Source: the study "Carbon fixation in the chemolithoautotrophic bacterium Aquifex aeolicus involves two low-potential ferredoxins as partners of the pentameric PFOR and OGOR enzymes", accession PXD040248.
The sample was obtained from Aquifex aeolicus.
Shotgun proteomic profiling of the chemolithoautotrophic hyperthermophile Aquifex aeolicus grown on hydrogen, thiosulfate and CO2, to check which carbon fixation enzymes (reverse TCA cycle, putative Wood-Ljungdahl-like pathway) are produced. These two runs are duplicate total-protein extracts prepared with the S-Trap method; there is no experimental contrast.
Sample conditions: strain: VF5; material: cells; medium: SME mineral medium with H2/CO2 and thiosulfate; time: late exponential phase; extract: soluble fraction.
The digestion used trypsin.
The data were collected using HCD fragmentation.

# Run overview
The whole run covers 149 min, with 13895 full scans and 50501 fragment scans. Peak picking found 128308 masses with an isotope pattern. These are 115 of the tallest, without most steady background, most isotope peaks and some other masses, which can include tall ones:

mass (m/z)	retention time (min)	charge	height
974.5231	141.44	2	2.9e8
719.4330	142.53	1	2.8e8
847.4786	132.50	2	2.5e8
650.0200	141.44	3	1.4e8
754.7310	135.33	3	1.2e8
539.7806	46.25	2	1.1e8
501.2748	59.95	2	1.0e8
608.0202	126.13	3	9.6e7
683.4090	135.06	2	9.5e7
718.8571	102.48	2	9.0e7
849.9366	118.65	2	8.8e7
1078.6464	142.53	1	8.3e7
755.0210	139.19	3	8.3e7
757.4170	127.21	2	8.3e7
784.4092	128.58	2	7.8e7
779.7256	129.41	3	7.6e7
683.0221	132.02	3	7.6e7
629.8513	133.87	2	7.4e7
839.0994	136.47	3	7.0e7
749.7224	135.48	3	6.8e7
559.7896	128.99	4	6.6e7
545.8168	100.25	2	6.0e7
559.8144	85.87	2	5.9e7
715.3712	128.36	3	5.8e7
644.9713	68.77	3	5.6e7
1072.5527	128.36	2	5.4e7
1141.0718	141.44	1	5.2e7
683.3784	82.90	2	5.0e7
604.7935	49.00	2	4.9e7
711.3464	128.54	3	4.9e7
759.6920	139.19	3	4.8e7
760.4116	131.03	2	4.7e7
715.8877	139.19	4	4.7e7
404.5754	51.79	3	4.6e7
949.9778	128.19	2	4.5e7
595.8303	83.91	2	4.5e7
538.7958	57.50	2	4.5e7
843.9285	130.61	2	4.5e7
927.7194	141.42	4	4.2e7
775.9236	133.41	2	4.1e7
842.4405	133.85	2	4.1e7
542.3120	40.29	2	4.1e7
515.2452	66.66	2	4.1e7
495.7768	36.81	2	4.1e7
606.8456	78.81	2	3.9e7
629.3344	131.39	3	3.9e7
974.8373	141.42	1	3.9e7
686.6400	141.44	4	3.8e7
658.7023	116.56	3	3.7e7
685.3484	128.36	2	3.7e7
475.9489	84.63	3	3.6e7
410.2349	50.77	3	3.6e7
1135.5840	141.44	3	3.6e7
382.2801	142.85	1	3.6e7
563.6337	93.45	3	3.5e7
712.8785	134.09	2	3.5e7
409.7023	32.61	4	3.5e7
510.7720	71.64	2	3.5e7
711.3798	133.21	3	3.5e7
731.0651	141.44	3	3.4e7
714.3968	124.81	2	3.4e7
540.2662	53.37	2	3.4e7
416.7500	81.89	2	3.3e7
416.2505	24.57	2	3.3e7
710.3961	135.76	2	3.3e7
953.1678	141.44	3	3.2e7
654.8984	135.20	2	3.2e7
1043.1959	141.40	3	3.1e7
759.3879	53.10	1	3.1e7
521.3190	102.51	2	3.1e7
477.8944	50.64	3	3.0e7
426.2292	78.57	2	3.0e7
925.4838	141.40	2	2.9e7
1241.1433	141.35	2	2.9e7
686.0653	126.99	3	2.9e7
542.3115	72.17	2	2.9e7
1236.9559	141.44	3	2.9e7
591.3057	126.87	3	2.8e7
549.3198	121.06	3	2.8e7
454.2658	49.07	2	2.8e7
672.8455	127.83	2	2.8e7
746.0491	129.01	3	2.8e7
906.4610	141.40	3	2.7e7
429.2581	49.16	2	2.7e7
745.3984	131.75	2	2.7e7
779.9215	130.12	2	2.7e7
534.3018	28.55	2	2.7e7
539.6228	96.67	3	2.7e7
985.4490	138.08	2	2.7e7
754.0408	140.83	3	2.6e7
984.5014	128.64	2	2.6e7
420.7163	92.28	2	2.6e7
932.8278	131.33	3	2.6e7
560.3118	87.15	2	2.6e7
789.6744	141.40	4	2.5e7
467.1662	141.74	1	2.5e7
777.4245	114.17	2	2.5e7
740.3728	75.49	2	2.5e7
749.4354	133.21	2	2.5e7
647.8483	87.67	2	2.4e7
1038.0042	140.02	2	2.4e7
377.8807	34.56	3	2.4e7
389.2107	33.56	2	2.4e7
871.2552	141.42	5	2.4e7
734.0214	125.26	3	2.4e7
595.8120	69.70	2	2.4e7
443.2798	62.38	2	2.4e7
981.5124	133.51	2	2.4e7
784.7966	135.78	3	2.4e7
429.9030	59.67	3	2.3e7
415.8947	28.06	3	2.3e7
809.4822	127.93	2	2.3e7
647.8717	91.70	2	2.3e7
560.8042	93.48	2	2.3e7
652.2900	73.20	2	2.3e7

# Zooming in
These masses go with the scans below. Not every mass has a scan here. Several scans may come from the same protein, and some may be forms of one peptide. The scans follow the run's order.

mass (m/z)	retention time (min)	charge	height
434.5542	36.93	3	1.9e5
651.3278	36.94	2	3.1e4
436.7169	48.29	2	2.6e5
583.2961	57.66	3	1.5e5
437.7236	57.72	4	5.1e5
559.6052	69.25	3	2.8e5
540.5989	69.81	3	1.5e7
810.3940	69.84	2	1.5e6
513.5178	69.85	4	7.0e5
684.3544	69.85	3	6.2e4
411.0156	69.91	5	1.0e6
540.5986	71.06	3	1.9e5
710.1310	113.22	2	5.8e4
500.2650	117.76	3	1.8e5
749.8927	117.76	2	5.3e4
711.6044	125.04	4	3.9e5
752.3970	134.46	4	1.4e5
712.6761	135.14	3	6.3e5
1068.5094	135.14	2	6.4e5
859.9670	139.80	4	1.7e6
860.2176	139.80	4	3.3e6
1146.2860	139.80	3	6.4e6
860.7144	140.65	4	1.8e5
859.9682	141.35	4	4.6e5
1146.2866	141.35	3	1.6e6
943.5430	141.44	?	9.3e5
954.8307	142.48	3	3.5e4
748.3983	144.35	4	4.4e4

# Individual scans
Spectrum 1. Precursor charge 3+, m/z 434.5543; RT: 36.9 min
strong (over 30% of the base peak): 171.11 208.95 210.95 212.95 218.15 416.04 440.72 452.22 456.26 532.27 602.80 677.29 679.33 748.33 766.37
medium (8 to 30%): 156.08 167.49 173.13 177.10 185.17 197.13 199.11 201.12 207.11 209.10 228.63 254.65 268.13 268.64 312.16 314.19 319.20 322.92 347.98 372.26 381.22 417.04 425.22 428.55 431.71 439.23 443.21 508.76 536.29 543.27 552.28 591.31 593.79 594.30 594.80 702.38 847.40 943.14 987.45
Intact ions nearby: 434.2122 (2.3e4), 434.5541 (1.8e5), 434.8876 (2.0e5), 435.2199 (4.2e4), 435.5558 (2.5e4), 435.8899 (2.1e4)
Likeliest peptide: PTSLHSFGQEAK
Estimated probability: 99%
Peaks accounted for: a2 at 171.11; b2 at 199.11; y2-NH3 at 201.12; y2 at 218.15; b3-H2O at 268.13; b5^2+ at 268.64; b6^2+ at 312.16; b4-H2O at 381.22; p-H2O^3+ at 428.55; TSLH internal at 439.23; y8-H2O^2+ at 443.21; y8^2+ at 452.22; y9^2+ at 508.76; y5 at 532.27; b5 at 536.29; y10-H2O^2+ at 543.27; y10^2+ at 552.28; y11-H2O^2+ at 593.79; y11^2+ at 602.80; y6 at 679.33; y7 at 766.37

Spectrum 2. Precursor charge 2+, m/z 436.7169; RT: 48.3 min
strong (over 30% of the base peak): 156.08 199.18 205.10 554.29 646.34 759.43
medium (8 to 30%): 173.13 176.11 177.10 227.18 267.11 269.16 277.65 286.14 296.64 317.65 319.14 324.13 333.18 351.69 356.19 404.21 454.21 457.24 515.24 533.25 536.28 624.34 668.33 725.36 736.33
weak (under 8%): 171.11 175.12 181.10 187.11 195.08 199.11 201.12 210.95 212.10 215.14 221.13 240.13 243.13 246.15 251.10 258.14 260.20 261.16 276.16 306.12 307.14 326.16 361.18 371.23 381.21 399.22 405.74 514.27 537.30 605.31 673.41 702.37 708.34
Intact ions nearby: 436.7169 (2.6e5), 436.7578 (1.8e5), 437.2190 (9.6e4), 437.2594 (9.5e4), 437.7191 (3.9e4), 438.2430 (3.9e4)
Likeliest peptide: FGNPTSLH
Estimated probability: 99%
Peaks accounted for: y1 at 156.08; a2 at 177.10; b2 at 205.10; y2 at 269.16; y5^2+ at 277.65; PTS internal at 286.14; b3 at 319.14; y6-NH3^2+ at 326.16; y3 at 356.19; PTSL internal at 399.22; y4 at 457.24; y5-H2O at 536.28; y5 at 554.29; y6 at 668.33; y7-NH3 at 708.34; y7 at 725.36

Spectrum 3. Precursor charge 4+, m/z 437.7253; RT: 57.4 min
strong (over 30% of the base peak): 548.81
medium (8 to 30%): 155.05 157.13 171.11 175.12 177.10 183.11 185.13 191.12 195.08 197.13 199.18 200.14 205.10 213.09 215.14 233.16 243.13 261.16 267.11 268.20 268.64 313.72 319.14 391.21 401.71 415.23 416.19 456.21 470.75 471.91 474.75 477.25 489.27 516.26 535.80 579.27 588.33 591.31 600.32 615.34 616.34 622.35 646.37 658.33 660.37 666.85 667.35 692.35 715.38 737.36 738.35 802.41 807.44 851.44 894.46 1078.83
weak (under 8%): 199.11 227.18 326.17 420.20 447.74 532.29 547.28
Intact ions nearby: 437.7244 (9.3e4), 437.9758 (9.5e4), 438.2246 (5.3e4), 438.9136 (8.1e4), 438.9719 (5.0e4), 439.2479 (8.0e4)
Relative to scan 2, this peptide measures about 875.45 Da heavier. Shared peaks include that scan's b2 and b3. Shifted by that mass, divided by the ion's charge: scan 2's y5^2+ to 715.38 (y13^2+ here).
Likeliest peptide: FGNPTSLHSFGQEAKK
Estimated probability: 99%
Peaks accounted for: a2 at 177.10; b2 at 205.10; b3 at 319.14; b4 at 416.19; y8^2+ at 447.74; y13^3+ at 477.25; y9^2+ at 516.26; y11^2+ at 616.34; y12-NH3^2+ at 658.33; y6 at 660.37; y12^2+ at 666.85; y12^2+ isotope at 667.35; y13^2+ at 715.38; y7 at 807.44; y8 at 894.46

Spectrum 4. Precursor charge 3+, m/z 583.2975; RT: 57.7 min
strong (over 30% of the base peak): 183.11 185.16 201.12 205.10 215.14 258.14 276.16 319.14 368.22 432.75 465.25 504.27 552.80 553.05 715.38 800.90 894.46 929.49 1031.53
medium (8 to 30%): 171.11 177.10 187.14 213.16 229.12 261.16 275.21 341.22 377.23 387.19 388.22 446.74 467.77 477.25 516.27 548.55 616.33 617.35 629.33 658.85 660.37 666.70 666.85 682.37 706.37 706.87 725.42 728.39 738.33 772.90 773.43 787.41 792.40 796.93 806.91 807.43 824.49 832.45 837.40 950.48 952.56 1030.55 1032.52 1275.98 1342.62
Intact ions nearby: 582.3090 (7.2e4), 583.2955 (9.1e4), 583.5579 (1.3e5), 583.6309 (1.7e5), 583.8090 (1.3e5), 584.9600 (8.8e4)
The same neutral mass as scan 3, at another charge and at about the same time. The peaks in common include that scan's y6, y7, y8, y9^2+, y11^2+, y12^2+, y13^2+ and y13^3+.
Likeliest peptide: FGNPTSLHSFGQEAKK
Estimated probability: 99%
Peaks accounted for: a2 at 177.10; b2 at 205.10; y2 at 275.21; b3 at 319.14; y13^3+ at 477.25; y9^2+ at 516.27; y11^2+ at 616.33; y6 at 660.37; y12^2+ at 666.85; y13-H2O^2+ at 706.37; y13-NH3^2+ at 706.87; y13^2+ at 715.38; y15-NH3^2+ at 792.40; y15^2+ at 800.90; y7 at 807.43; b8-NH3 at 837.40; y8 at 894.46; y9 at 1031.53

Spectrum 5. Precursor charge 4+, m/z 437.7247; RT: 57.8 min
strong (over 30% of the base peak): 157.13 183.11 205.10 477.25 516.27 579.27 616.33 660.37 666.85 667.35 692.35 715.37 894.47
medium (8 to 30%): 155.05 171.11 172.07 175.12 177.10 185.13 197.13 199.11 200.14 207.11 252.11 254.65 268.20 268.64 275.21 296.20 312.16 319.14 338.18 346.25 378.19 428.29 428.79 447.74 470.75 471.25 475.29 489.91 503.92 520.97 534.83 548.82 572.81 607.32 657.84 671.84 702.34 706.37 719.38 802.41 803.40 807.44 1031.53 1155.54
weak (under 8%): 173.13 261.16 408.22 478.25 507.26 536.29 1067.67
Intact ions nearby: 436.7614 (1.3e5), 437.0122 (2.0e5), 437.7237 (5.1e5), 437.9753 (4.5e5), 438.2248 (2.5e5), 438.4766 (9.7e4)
The same neutral mass as scan 4, at another charge and at about the same time. Recurring here: that scan's y7, y8, y9, y9^2+, y11^2+, y12^2+, y13^2+ and y13^3+.
Likeliest peptide: FGNPTSLHSFGQEAKK
Estimated probability: 99%
Peaks accounted for: PT-CO internal at 171.11; GN internal at 172.07; a2 at 177.10; PT internal at 199.11; AK internal at 200.14; b2 at 205.10; y2 at 275.21; b3 at 319.14; SLH internal at 338.18; y3 at 346.25; y8^2+ at 447.74; y4 at 475.29; y13^3+ at 477.25; y9-H2O^2+ at 507.26; y9^2+ at 516.27; PTSLH internal at 536.29; y10^2+ at 572.81; y11-H2O^2+ at 607.32; y11^2+ at 616.33; y12-H2O^2+ at 657.84; y6 at 660.37; y12^2+ at 666.85; y12^2+ isotope at 667.35; y13-H2O^2+ at 706.37; y13^2+ at 715.37; y7 at 807.44; y8 at 894.47; y9 at 1031.53

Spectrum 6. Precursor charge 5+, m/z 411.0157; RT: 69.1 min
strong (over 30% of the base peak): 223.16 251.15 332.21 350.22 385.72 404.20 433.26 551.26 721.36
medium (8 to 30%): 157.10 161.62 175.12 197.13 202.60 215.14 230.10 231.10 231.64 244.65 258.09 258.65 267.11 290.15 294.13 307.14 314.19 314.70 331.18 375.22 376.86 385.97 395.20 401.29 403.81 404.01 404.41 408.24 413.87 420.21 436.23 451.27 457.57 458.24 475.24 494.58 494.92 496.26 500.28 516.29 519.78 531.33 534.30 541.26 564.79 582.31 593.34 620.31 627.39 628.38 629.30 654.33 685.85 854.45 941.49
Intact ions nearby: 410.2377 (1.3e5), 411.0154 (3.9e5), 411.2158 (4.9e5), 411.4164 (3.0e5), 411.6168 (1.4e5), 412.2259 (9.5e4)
Likeliest peptide: HIVTTEIEHHSILHPC[+57.0215]K
Estimated probability: 99%
Peaks accounted for: y3^2+ at 202.60; a2 at 223.16; PC[+57.0215]-CO internal at 230.10; TE internal at 231.10; b2 at 251.15; PC[+57.0215] internal at 258.09; EH internal at 267.11; y2 at 307.14; y8^3+ at 331.18; b3-H2O at 332.21; b3 at 350.22; y9^3+ at 376.86; y3 at 404.20; b4-H2O at 433.26; b4 at 451.27; y11^3+ at 457.57; HHSI internal at 475.24; y8^2+ at 496.26; b5-H2O at 534.30; y4 at 541.26; y9^2+ at 564.79; b15^3+ at 582.31; y10-H2O^2+ at 620.31; y10^2+ at 629.30; y5 at 654.33; y11^2+ at 685.85; y7 at 854.45

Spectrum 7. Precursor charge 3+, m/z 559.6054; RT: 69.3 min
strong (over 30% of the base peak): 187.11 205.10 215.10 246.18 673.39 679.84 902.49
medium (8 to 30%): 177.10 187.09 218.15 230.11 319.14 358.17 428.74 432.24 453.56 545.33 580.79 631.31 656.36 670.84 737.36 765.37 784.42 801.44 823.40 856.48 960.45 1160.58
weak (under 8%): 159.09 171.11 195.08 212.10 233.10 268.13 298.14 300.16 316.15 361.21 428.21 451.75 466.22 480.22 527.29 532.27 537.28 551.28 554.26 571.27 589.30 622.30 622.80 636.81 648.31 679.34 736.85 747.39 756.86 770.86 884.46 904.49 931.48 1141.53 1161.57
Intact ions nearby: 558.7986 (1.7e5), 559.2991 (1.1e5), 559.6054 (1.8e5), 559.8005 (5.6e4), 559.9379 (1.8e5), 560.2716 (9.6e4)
Compared with scan 5, the neutral mass is about 71.08 Da lighter. Recurring here: scan 5's b2 and b3. Moved by the same mass, divided by the ion's charge: scan 5's y6 to 589.30 (y5 here), y8 to 823.40 (y7 here), y9 to 960.45 (y8 here), y10^2+ to 537.28 (y9^2+ here), y11^2+ to 580.79 (y10^2+ here).
Likeliest peptide: FGNPTSLHSFGQE[+57.0215]AK
Estimated probability: 55%
Also possible: FGNPTSLH[+57.0215]SFGQEAK (confidence 10%); another sequence or form (confidence 35%)
Peaks accounted for under the best match: a2 at 177.10; b2 at 205.10; y2 at 218.15; b3 at 319.14; y12^3+ at 453.56; y4 at 532.27; y9^2+ at 537.28; y10^2+ at 580.79; y5 at 589.30; y11-H2O^2+ at 622.30; y11-NH3^2+ at 622.80; y11^2+ at 631.31; y12-H2O^2+ at 670.84; y12^2+ at 679.84; y13^2+ at 736.85; b14-H2O^2+ at 756.86; y14^2+ at 765.37; y7 at 823.40; y8 at 960.45; y10 at 1160.58

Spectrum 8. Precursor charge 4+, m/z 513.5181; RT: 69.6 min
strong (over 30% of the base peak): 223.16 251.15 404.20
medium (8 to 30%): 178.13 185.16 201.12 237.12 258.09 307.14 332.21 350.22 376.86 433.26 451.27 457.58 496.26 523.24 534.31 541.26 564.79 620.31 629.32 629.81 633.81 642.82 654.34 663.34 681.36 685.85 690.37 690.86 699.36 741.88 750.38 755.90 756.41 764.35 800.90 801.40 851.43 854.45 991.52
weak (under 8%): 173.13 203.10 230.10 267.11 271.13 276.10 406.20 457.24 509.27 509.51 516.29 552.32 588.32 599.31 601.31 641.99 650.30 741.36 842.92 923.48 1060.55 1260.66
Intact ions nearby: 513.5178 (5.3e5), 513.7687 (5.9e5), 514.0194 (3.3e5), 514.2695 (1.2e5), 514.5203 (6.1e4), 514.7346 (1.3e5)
The same neutral mass as scan 6, in a different charge state and at about the same time. Recurring here: scan 6's y5, y7, y8^2+, y9^2+, y9^3+, y10^2+, y11^2+ and y11^3+.
Likeliest peptide: HIVTTEIEHHSILHPC[+57.0215]K
Estimated probability: 99%
Peaks accounted for: VT-CO internal at 173.13; VT internal at 201.12; TT internal at 203.10; a2 at 223.16; PC[+57.0215]-CO internal at 230.10; b2 at 251.15; PC[+57.0215] internal at 258.09; EH internal at 267.11; y4^2+ at 271.13; y2 at 307.14; b3-H2O at 332.21; b3 at 350.22; y9^3+ at 376.86; y3 at 404.20; b4-H2O at 433.26; b4 at 451.27; y11^3+ at 457.58; y8^2+ at 496.26; p-NH3^4+ at 509.27; p-NH3^4+ isotope at 509.51; y4-H2O at 523.24; b5-H2O at 534.31; y4 at 541.26; b5 at 552.32; y9^2+ at 564.79; b10^2+ at 599.31; y10-H2O^2+ at 620.31; y10^2+ at 629.32; y10^2+ isotope at 629.81; b11-H2O^2+ at 633.81; b11^2+ at 642.82; y5 at 654.34; b6-H2O at 663.34; b6 at 681.36; y11^2+ at 685.85; b12-H2O^2+ at 690.37; b12^2+ at 699.36; y12-H2O^2+ at 741.36; y12^2+ at 750.38; b13^2+ at 755.90; b13^2+ isotope at 756.41; y13^2+ at 800.90; y13^2+ isotope at 801.40; y14-NH3^2+ at 842.92; y14^2+ at 851.43; y7 at 854.45; b8 at 923.48; y8 at 991.52; b9 at 1060.55

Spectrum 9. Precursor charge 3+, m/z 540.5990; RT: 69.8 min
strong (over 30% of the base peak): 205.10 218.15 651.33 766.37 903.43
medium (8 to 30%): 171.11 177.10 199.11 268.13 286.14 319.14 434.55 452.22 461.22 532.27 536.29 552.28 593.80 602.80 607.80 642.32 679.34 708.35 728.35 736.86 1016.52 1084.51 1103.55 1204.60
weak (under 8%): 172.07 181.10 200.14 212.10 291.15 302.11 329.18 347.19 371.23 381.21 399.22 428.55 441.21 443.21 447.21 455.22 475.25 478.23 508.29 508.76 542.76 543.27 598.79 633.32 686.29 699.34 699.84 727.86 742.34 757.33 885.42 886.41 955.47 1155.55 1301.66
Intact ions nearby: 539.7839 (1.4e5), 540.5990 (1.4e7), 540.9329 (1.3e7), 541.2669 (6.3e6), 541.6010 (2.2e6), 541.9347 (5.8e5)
Against scan 5, this peptide measures about 128.09 Da lighter. Shared peaks include scan 5's b2 and b3. Shifted by that mass: that scan's y3 to 218.15 (y2 here), y4 to 347.19 (y3 here), y6 to 532.27 (y5 here), y7 to 679.34 (y6 here), y8 to 766.37 (y7 here).
Likeliest peptide: FGNPTSLHSFGQEAK
Estimated probability: 99%
Peaks accounted for: PT-CO internal at 171.11; GN internal at 172.07; a2 at 177.10; PT-H2O internal at 181.10; PT internal at 199.11; y2-H2O at 200.14; b2 at 205.10; NP internal at 212.10; y2 at 218.15; PTS-H2O internal at 268.13; PTS internal at 286.14; a3 at 291.15; b3-NH3 at 302.11; b3 at 319.14; y3-H2O at 329.18; y3 at 347.19; PTSL internal at 399.22; y12^3+ at 434.55; y8-H2O^2+ at 443.21; y8^2+ at 452.22; y4 at 475.25; y9^2+ at 508.76; y5 at 532.27; PTSLH internal at 536.29; y10-H2O^2+ at 543.27; y10^2+ at 552.28; y11-H2O^2+ at 593.80; y11^2+ at 602.80; y12-H2O^2+ at 642.32; y12^2+ at 651.33; y6 at 679.34; b7-H2O at 699.34; y13-NH3^2+ at 699.84; y13^2+ at 708.35; y14-H2O^2+ at 727.86; y14^2+ at 736.86; y7 at 766.37; y8-H2O at 885.42; y8-NH3 at 886.41; y8 at 903.43; y9 at 1016.52; y10 at 1103.55; y11 at 1204.60; y12 at 1301.66

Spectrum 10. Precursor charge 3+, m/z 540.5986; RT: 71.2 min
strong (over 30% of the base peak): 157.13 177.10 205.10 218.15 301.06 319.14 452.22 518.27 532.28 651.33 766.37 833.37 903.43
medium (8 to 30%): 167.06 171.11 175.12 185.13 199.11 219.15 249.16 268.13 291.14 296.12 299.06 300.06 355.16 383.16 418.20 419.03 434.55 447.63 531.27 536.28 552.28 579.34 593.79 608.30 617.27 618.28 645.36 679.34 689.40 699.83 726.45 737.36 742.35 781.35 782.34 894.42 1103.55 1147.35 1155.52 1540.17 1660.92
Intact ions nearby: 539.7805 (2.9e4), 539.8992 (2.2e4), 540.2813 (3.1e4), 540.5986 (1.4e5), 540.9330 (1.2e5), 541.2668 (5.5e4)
Same precursor as scan 9. The peaks in common include scan 9's y6, y7, y8, y8^2+, y10, y10^2+, y12^2+ and y12^3+.
Likeliest peptide: FGNPTSLHSFGQEAK
Estimated probability: 99%
Peaks accounted for: PT-CO internal at 171.11; a2 at 177.10; PT internal at 199.11; b2 at 205.10; y2 at 218.15; a3 at 291.14; b3 at 319.14; y12^3+ at 434.55; y8^2+ at 452.22; y5 at 532.28; PTSLH internal at 536.28; y10^2+ at 552.28; y11-H2O^2+ at 593.79; y12^2+ at 651.33; y6 at 679.34; y13-NH3^2+ at 699.83; y7 at 766.37; y8 at 903.43; y10 at 1103.55

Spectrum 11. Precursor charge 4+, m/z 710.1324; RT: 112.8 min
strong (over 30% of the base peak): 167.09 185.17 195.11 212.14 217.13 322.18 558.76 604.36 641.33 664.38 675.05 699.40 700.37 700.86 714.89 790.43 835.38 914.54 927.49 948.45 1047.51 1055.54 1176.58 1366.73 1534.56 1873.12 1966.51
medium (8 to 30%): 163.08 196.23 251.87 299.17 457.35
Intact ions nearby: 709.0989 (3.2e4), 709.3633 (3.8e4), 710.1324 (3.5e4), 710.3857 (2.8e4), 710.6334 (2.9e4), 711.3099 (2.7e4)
Likeliest peptide: unassigned

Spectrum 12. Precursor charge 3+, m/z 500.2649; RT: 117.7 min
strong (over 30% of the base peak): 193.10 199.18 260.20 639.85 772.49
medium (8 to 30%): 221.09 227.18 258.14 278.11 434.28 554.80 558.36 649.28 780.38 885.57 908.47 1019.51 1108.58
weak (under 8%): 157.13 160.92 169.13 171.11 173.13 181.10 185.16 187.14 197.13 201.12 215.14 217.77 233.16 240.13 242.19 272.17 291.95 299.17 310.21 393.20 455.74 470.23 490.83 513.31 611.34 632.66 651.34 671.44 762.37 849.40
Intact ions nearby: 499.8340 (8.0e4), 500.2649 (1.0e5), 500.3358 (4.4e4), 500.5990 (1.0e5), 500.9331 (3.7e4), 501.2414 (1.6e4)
Likeliest peptide: GYGISLKEFEDIK
Estimated probability: 99%
Peaks accounted for: GI internal at 171.11; IS-CO internal at 173.13; a2 at 193.10; IS internal at 201.12; b2 at 221.09; KE-H2O internal at 240.13; y2-H2O at 242.19; KE internal at 258.14; y2 at 260.20; b3 at 278.11; y9^2+ at 554.80; y10^2+ at 611.34; y11^2+ at 639.85; y5 at 651.34; y6-H2O at 762.37; y6 at 780.38; y7 at 908.47; y9 at 1108.58
Likely interfering peptide: LLTINLALK [z=2] - b2 at 227.18; y5 at 558.36; y6 at 671.44; y7 at 772.49; y8 at 885.57

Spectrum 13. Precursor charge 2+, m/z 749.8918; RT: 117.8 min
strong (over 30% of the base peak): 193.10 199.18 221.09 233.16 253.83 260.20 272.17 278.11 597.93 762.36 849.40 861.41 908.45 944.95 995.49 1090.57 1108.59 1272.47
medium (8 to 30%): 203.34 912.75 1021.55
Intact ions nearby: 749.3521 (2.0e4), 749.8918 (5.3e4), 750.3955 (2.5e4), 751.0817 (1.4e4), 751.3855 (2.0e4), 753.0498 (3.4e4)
The same neutral mass as scan 12, at another charge and at about the same time. The peaks in common include that scan's b2, b3, y2 and y9.
Likeliest peptide: GYGISLKEFEDIK
Estimated probability: 99%
Peaks accounted for: a2 at 193.10; b2 at 221.09; y2 at 260.20; b3 at 278.11; y6-H2O at 762.36; y8 at 1021.55; y9-H2O at 1090.57; y9 at 1108.59

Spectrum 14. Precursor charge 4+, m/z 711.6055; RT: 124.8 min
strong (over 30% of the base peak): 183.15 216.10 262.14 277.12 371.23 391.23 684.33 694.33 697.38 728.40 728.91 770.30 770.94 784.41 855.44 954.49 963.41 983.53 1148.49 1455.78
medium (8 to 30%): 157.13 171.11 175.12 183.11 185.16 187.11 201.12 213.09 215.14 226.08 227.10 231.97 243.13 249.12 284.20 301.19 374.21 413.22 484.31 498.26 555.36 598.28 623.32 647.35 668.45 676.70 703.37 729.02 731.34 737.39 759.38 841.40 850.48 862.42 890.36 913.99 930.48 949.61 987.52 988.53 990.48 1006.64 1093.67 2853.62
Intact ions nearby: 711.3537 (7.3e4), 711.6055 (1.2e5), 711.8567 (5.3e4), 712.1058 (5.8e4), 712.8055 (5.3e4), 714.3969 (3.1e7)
Likeliest peptide: ENPEGENVFEIEPIYVKPPYHVKD picked at isotope +1
Estimated probability: 90%
Peaks accounted for: a2 at 216.10; b2-H2O at 226.08; y2 at 262.14; PIY internal at 374.21; YVK internal at 391.23; y10^2+ at 623.32; y12^2+ at 728.40; y12^2+ isotope at 728.91; b7 at 770.30; y13-NH3^2+ at 784.41; y7 at 855.44; y15^2+ at 913.99; y8 at 983.53; y16^2+ at 987.52; y12 at 1455.78

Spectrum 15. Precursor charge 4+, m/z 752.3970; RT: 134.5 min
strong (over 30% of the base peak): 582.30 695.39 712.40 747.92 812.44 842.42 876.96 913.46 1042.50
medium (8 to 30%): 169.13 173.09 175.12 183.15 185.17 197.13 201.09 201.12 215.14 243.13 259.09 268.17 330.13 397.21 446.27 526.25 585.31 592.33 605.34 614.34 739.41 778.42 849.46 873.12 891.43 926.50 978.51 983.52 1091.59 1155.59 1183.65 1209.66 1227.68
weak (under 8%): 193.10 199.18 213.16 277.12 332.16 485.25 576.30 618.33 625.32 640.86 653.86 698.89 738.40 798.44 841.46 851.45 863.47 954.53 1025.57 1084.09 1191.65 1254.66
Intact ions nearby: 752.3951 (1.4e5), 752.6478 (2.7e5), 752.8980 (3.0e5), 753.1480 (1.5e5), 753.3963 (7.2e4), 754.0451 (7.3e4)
Likeliest peptide: KVVYVDHIATTPVAEEVLEAM[+15.9949]LPYFR
Estimated probability: 99%
Peaks accounted for: PV-CO internal at 169.13; AT internal at 173.09; y1 at 175.12; VL-CO internal at 185.17; PV internal at 197.13; AE internal at 201.09; VL internal at 213.16; y3^2+ at 243.13; EE internal at 259.09; PVA internal at 268.17; AEE internal at 330.13; AM[+15.9949]L internal at 332.16; PVAE internal at 397.21; y3 at 485.25; PVAEE internal at 526.25; y4 at 582.30; b11-H2O^2+ at 605.34; b11^2+ at 614.34; PVAEEV internal at 625.32; b12-H2O^2+ at 653.86; y5 at 695.39; b13^2+ at 712.40; b14-NH3^2+ at 739.41; b14^2+ at 747.92; y6-CH4SO at 778.42; b15^2+ at 812.44; b7 at 841.46; y6 at 842.42; y7-CH4SO at 849.46; b16^2+ at 876.96; y7 at 913.46; b17^2+ at 926.50; b8 at 954.53; y8-CH4SO at 978.51; b9 at 1025.57; y8 at 1042.50; y9-CH4SO at 1091.59; y9 at 1155.59; b11-H2O at 1209.66; b11 at 1227.68; y10 at 1254.66

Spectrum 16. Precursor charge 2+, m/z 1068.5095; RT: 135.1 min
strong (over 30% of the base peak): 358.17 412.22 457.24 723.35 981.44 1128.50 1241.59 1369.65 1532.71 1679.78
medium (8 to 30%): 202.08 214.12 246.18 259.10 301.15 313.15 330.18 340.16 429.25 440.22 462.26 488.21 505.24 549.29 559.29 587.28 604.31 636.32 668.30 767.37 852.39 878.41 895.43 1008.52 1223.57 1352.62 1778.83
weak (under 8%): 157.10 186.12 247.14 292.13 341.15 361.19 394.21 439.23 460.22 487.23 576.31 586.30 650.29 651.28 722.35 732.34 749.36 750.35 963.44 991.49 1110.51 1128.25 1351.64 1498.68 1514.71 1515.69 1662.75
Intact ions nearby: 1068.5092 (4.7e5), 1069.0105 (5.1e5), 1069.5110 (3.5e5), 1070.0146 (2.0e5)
Likeliest peptide: VGSNVFYQIFEESSSSEVK
Estimated probability: 99%
Peaks accounted for: b2 at 157.10; NV-CO internal at 186.12; SN internal at 202.08; NV internal at 214.12; y2 at 246.18; VF internal at 247.14; GSN internal at 259.10; YQ internal at 292.13; SNV internal at 301.15; a4 at 330.18; b4-H2O at 340.16; b4-NH3 at 341.15; b4 at 358.17; NVF internal at 361.19; a5 at 429.25; b5-H2O at 439.23; b5-NH3 at 440.22; b5 at 457.24; y4 at 462.26; y5 at 549.29; a6 at 576.31; b6-H2O at 586.30; b6-NH3 at 587.28; b6 at 604.31; y6 at 636.32; y7 at 723.35; b7-H2O at 749.36; b7-NH3 at 750.35; b7 at 767.37; y8 at 852.39; b8-NH3 at 878.41; b8 at 895.43; y9 at 981.44; b9-NH3 at 991.49; b9 at 1008.52; y10 at 1128.50; y11-H2O at 1223.57; y11 at 1241.59; y12-H2O at 1351.64; y12-NH3 at 1352.62; y12 at 1369.65; y13-H2O at 1514.71; y13-NH3 at 1515.69; y13 at 1532.71; y14-NH3 at 1662.75; y14 at 1679.78

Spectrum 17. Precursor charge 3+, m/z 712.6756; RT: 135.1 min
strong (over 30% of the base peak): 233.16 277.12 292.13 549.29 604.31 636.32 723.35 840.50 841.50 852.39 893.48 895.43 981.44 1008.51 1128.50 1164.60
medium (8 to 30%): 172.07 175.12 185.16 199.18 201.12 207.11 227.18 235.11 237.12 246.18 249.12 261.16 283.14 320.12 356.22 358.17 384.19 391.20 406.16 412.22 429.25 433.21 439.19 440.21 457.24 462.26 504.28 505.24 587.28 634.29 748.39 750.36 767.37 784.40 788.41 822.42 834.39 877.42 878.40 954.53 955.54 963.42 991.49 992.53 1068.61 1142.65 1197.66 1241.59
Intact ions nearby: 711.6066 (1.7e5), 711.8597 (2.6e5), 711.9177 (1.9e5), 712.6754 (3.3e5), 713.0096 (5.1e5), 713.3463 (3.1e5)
Same neutral mass as scan 16, at another charge and at about the same time. Shared peaks include scan 16's y4, y5, y6, y7, y8, y9, y10 and y11.
Likeliest peptide: VGSNVFYQIFEESSSSEVK
Estimated probability: 99%
Peaks accounted for: IF-CO internal at 233.16; y2 at 246.18; FE-CO internal at 249.12; IF internal at 261.16; FE internal at 277.12; YQ internal at 292.13; b4 at 358.17; FEE internal at 406.16; a5 at 429.25; b5-NH3 at 440.21; b5 at 457.24; y4 at 462.26; y5 at 549.29; b6-NH3 at 587.28; b6 at 604.31; y6 at 636.32; y7 at 723.35; b7 at 767.37; y8-H2O at 834.39; y8 at 852.39; b8-H2O at 877.42; b8-NH3 at 878.40; b8 at 895.43; y9-H2O at 963.42; y9 at 981.44; b9-NH3 at 991.49; b9 at 1008.51; y10 at 1128.50; y11 at 1241.59

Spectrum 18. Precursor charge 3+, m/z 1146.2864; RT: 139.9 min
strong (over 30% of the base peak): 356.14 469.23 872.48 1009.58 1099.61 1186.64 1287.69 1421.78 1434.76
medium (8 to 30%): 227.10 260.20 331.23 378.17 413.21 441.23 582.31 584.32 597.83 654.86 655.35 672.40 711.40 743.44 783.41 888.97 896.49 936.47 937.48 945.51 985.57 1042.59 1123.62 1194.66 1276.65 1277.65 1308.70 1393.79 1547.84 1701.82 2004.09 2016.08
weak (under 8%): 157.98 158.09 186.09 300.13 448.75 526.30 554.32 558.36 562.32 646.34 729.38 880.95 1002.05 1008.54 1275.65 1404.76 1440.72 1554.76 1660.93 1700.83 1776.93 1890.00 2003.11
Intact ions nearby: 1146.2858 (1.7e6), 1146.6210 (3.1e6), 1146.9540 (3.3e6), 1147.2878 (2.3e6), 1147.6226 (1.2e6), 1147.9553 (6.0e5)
Likeliest peptide: AREQVAQLINANIPEEIIFTSGGIEANNLAIK
Estimated probability: 99%
Peaks accounted for: NA internal at 186.09; PE internal at 227.10; y2 at 260.20; NAN internal at 300.13; y3 at 331.23; PEE internal at 356.14; INAN internal at 413.21; b8^2+ at 448.75; IPEE internal at 469.23; y5 at 558.36; b10^2+ at 562.32; PEEII internal at 582.31; b5 at 584.32; b11^2+ at 597.83; b12-NH3^2+ at 646.34; b12^2+ at 654.86; b6 at 655.35; y6 at 672.40; b13^2+ at 711.40; PEEIIF internal at 729.38; y7 at 743.44; b7 at 783.41; y8 at 872.48; b16^2+ at 888.97; b8 at 896.49; b17^2+ at 945.51; y9 at 985.57; b18^2+ at 1002.05; y19^2+ at 1008.54; b9 at 1009.58; y10 at 1042.59; y11 at 1099.61; b10 at 1123.62; y12 at 1186.64; b11 at 1194.66; y13 at 1287.69; b12 at 1308.70; a13 at 1393.79; b13-NH3 at 1404.76; b13 at 1421.78; y14 at 1434.76; y15 at 1547.84; y16 at 1660.93; b16 at 1776.93; b17 at 1890.00; y19 at 2016.08

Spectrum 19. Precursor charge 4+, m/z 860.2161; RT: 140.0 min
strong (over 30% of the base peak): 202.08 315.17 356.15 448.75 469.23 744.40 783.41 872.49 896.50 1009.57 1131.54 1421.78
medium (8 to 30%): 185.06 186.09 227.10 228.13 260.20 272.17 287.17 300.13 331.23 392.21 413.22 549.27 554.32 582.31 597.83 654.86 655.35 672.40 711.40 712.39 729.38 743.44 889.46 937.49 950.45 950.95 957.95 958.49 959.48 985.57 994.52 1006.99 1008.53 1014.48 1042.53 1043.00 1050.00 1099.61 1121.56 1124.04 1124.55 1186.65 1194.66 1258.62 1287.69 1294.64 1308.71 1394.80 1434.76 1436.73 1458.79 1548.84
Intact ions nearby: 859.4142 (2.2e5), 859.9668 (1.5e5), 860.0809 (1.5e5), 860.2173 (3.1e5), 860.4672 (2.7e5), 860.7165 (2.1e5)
Likeliest peptide: AREQVAQLINANIPEEIIFTSGGIEANNLAIK picked at isotope +1
Estimated probability: 99%
Peaks accounted for: NA internal at 186.09; SGG internal at 202.08; PE internal at 227.10; QV internal at 228.13; y2 at 260.20; NAN internal at 300.13; SGGI internal at 315.17; y3 at 331.23; PEE internal at 356.15; b7^2+ at 392.21; INAN internal at 413.22; b8^2+ at 448.75; IPEE internal at 469.23; PEEII internal at 582.31; b11^2+ at 597.83; b12^2+ at 654.86; b6 at 655.35; y6 at 672.40; b13^2+ at 711.40; PEEIIF internal at 729.38; y7 at 743.44; b7 at 783.41; y8 at 872.49; b8 at 896.50; y9 at 985.57; y19^2+ at 1008.53; b9 at 1009.57; y11 at 1099.61; y12 at 1186.65; b11 at 1194.66; y13 at 1287.69; b12 at 1308.71; b13 at 1421.78; y14 at 1434.76

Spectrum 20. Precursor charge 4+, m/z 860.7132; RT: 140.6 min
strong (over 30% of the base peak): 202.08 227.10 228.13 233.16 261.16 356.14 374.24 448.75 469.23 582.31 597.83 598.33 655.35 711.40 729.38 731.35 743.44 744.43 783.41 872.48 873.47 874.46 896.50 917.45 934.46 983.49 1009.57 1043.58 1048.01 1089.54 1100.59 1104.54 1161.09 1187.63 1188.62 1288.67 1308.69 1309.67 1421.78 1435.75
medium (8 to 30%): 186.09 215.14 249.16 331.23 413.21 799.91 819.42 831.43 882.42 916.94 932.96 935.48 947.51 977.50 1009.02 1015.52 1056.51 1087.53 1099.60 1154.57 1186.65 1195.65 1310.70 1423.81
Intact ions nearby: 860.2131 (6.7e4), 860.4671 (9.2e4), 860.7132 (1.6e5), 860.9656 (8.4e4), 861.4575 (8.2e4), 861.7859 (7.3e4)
Likeliest peptide: AREQVAQLINANIPEEIIFTSGGIEANN[+0.9840]LAIK picked at isotope +2
Estimated probability: 45%
Also possible: AREQVAQLINANIPEEIIFTSGGIEAN[+0.9840]NLAIK picked at isotope +2 (confidence 40%)
Peaks accounted for under the best match: NA internal at 186.09; SGG internal at 202.08; PE internal at 227.10; QV internal at 228.13; IF-CO internal at 233.16; IF internal at 261.16; y3 at 331.23; PEE internal at 356.14; IIF internal at 374.24; INAN internal at 413.21; b8^2+ at 448.75; IPEE internal at 469.23; PEEII internal at 582.31; b11^2+ at 597.83; b11^2+ isotope at 598.33; b6 at 655.35; b13^2+ at 711.40; PEEIIF internal at 729.38; y7 at 744.43; b7 at 783.41; y8 at 873.47; b8 at 896.50; y19^2+ at 1009.02; b9 at 1009.57; y10 at 1043.58; y11 at 1100.59; b21-NH3^2+ at 1161.09; y12 at 1187.63; y13 at 1288.67; b12 at 1308.69; b13 at 1421.78; y14 at 1435.75

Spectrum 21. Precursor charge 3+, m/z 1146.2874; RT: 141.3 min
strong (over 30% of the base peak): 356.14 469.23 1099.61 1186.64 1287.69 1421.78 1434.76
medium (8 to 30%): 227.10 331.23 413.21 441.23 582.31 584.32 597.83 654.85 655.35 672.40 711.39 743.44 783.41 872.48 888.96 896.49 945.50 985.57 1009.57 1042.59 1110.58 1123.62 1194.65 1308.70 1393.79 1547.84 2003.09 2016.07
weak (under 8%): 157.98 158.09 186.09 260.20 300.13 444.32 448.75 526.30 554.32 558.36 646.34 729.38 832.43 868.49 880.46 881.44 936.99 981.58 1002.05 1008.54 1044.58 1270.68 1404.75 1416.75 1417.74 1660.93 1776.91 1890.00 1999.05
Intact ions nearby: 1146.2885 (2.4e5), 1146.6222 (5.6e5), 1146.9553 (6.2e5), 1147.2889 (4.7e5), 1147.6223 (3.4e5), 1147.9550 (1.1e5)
Same precursor as scan 18. The peaks in common include that scan's y11, y12, y13, y14, y15, y16, y19 and y19^2+.
Likeliest peptide: AREQVAQLINANIPEEIIFTSGGIEANNLAIK
Estimated probability: 99%
Peaks accounted for: NA-CO internal at 158.09; NA internal at 186.09; PE internal at 227.10; y2 at 260.20; NAN internal at 300.13; y3 at 331.23; PEE internal at 356.14; INAN internal at 413.21; y4 at 444.32; b8^2+ at 448.75; IPEE internal at 469.23; y5 at 558.36; PEEII internal at 582.31; b5 at 584.32; b11^2+ at 597.83; b12-NH3^2+ at 646.34; b12^2+ at 654.85; b6 at 655.35; y6 at 672.40; b13^2+ at 711.39; PEEIIF internal at 729.38; y7 at 743.44; b7 at 783.41; a8 at 868.49; y8 at 872.48; b16-NH3^2+ at 880.46; b16^2+ at 888.96; b8 at 896.49; b17-NH3^2+ at 936.99; b17^2+ at 945.50; a9 at 981.58; y9 at 985.57; b18^2+ at 1002.05; y19^2+ at 1008.54; b9 at 1009.57; y10 at 1042.59; y11 at 1099.61; b10 at 1123.62; y12 at 1186.64; b11 at 1194.65; y13 at 1287.69; b12 at 1308.70; a13 at 1393.79; b13-NH3 at 1404.75; y14-H2O at 1416.75; y14-NH3 at 1417.74; b13 at 1421.78; y14 at 1434.76; y15 at 1547.84; y16 at 1660.93; b16 at 1776.91; b17 at 1890.00; b18 at 2003.09; y19 at 2016.07

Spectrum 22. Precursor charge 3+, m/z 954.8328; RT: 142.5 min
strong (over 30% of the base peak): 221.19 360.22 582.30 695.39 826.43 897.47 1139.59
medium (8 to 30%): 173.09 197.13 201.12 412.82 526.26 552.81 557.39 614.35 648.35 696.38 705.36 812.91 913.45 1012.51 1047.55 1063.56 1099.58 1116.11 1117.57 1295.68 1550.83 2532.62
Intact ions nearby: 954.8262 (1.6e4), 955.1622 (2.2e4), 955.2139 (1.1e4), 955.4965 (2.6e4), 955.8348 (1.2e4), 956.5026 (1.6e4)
Likeliest peptide: VVYVDHIATTPVAEEVLEAMLPYFR
Estimated probability: 90%
Peaks accounted for: AT internal at 173.09; PV internal at 197.13; y4 at 582.30; b12^2+ at 648.35; y5 at 695.39; b15^2+ at 812.91; y6 at 826.43; b8 at 897.47; b10 at 1099.58; y9 at 1139.59; b12 at 1295.68

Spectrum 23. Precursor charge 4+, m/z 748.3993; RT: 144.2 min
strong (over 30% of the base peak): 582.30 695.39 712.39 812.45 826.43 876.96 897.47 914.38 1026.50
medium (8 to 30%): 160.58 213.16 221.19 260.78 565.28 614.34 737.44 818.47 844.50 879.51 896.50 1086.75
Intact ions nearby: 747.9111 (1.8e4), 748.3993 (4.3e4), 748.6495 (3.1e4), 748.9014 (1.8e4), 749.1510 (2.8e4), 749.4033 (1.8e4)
Against scan 15, this peptide measures about 15.99 Da lighter. Shared peaks include that scan's b11^2+, b13^2+, b15^2+, b16^2+, y4 and y5. Shifted by that mass: that scan's y6 to 826.43, y7 to 897.47, y8 to 1026.50.
Likeliest peptide: KVVYVDHIATTPVAEEVLEAMLPYFR
Estimated probability: 90%
Peaks accounted for: VL internal at 213.16; y4-NH3 at 565.28; y4 at 582.30; b11^2+ at 614.34; y5 at 695.39; b13^2+ at 712.39; b15^2+ at 812.45; y6 at 826.43; b16^2+ at 876.96; y7 at 897.47; y8 at 1026.50

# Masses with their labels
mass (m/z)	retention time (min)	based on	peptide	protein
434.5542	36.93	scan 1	PTSLHSFGQEAK	nifS2
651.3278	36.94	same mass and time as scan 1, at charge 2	PTSLHSFGQEAK	nifS2
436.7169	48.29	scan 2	FGNPTSLH	nifS2
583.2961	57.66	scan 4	FGNPTSLHSFGQEAKK	nifS2
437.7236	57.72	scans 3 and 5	FGNPTSLHSFGQEAKK	nifS2
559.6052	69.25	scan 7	FGNPTSLHSFGQE[+57.0215]AK (uncertain)	nifS2, if the peptide is right
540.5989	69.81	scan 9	FGNPTSLHSFGQEAK	nifS2
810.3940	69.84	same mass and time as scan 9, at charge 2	FGNPTSLHSFGQEAK	nifS2
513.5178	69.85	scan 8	HIVTTEIEHHSILHPC[+57.0215]K	nifS2
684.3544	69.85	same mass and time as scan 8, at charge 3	HIVTTEIEHHSILHPC[+57.0215]K	nifS2
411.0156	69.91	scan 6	HIVTTEIEHHSILHPC[+57.0215]K	nifS2
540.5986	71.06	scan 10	FGNPTSLHSFGQEAK	nifS2
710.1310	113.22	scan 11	unknown	-
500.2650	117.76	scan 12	GYGISLKEFEDIK	Gcp-like domain-containing protein (O66494)
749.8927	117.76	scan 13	GYGISLKEFEDIK	Gcp-like domain-containing protein (O66494)
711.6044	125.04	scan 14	ENPEGENVFEIEPIYVKPPYHVKD picked at isotope +1	Gcp-like domain-containing protein (O66494)
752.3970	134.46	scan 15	KVVYVDHIATTPVAEEVLEAM[+15.9949]LPYFR	nifS2
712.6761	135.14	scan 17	VGSNVFYQIFEESSSSEVK	Gcp-like domain-containing protein (O66494)
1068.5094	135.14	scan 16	VGSNVFYQIFEESSSSEVK	Gcp-like domain-containing protein (O66494)
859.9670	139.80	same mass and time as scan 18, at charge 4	AREQVAQLINANIPEEIIFTSGGIEANNLAIK	nifS2
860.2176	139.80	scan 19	AREQVAQLINANIPEEIIFTSGGIEANNLAIK picked at isotope +1	nifS2
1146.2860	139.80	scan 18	AREQVAQLINANIPEEIIFTSGGIEANNLAIK	nifS2
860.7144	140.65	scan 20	AREQVAQLINANIPEEIIFTSGGIEANN[+0.9840]LAIK picked at isotope +2 (uncertain)	nifS2
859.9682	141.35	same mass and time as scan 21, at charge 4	AREQVAQLINANIPEEIIFTSGGIEANNLAIK	nifS2
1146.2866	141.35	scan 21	AREQVAQLINANIPEEIIFTSGGIEANNLAIK	nifS2
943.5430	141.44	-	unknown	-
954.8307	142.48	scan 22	VVYVDHIATTPVAEEVLEAMLPYFR	nifS2
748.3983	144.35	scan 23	KVVYVDHIATTPVAEEVLEAMLPYFR	nifS2

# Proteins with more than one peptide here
- Scans 1, 2, 3, 4, 5, 6, 8, 9, 10, 15, 18, 19, 20, 21, 22 and 23: 8 peptides of cysteine desulfurase (nifS2, O66947). These scans cover residues 9-34, 37-52, 57-88 and 100-116 of its 406 residues. Scan 7 may belong here too.
- Scans 12, 13, 14, 16 and 17: 3 peptides of Gcp-like domain-containing protein (aq_082, O66494). These scans cover residues 111-129, 138-150 and 177-200 of its 200 residues.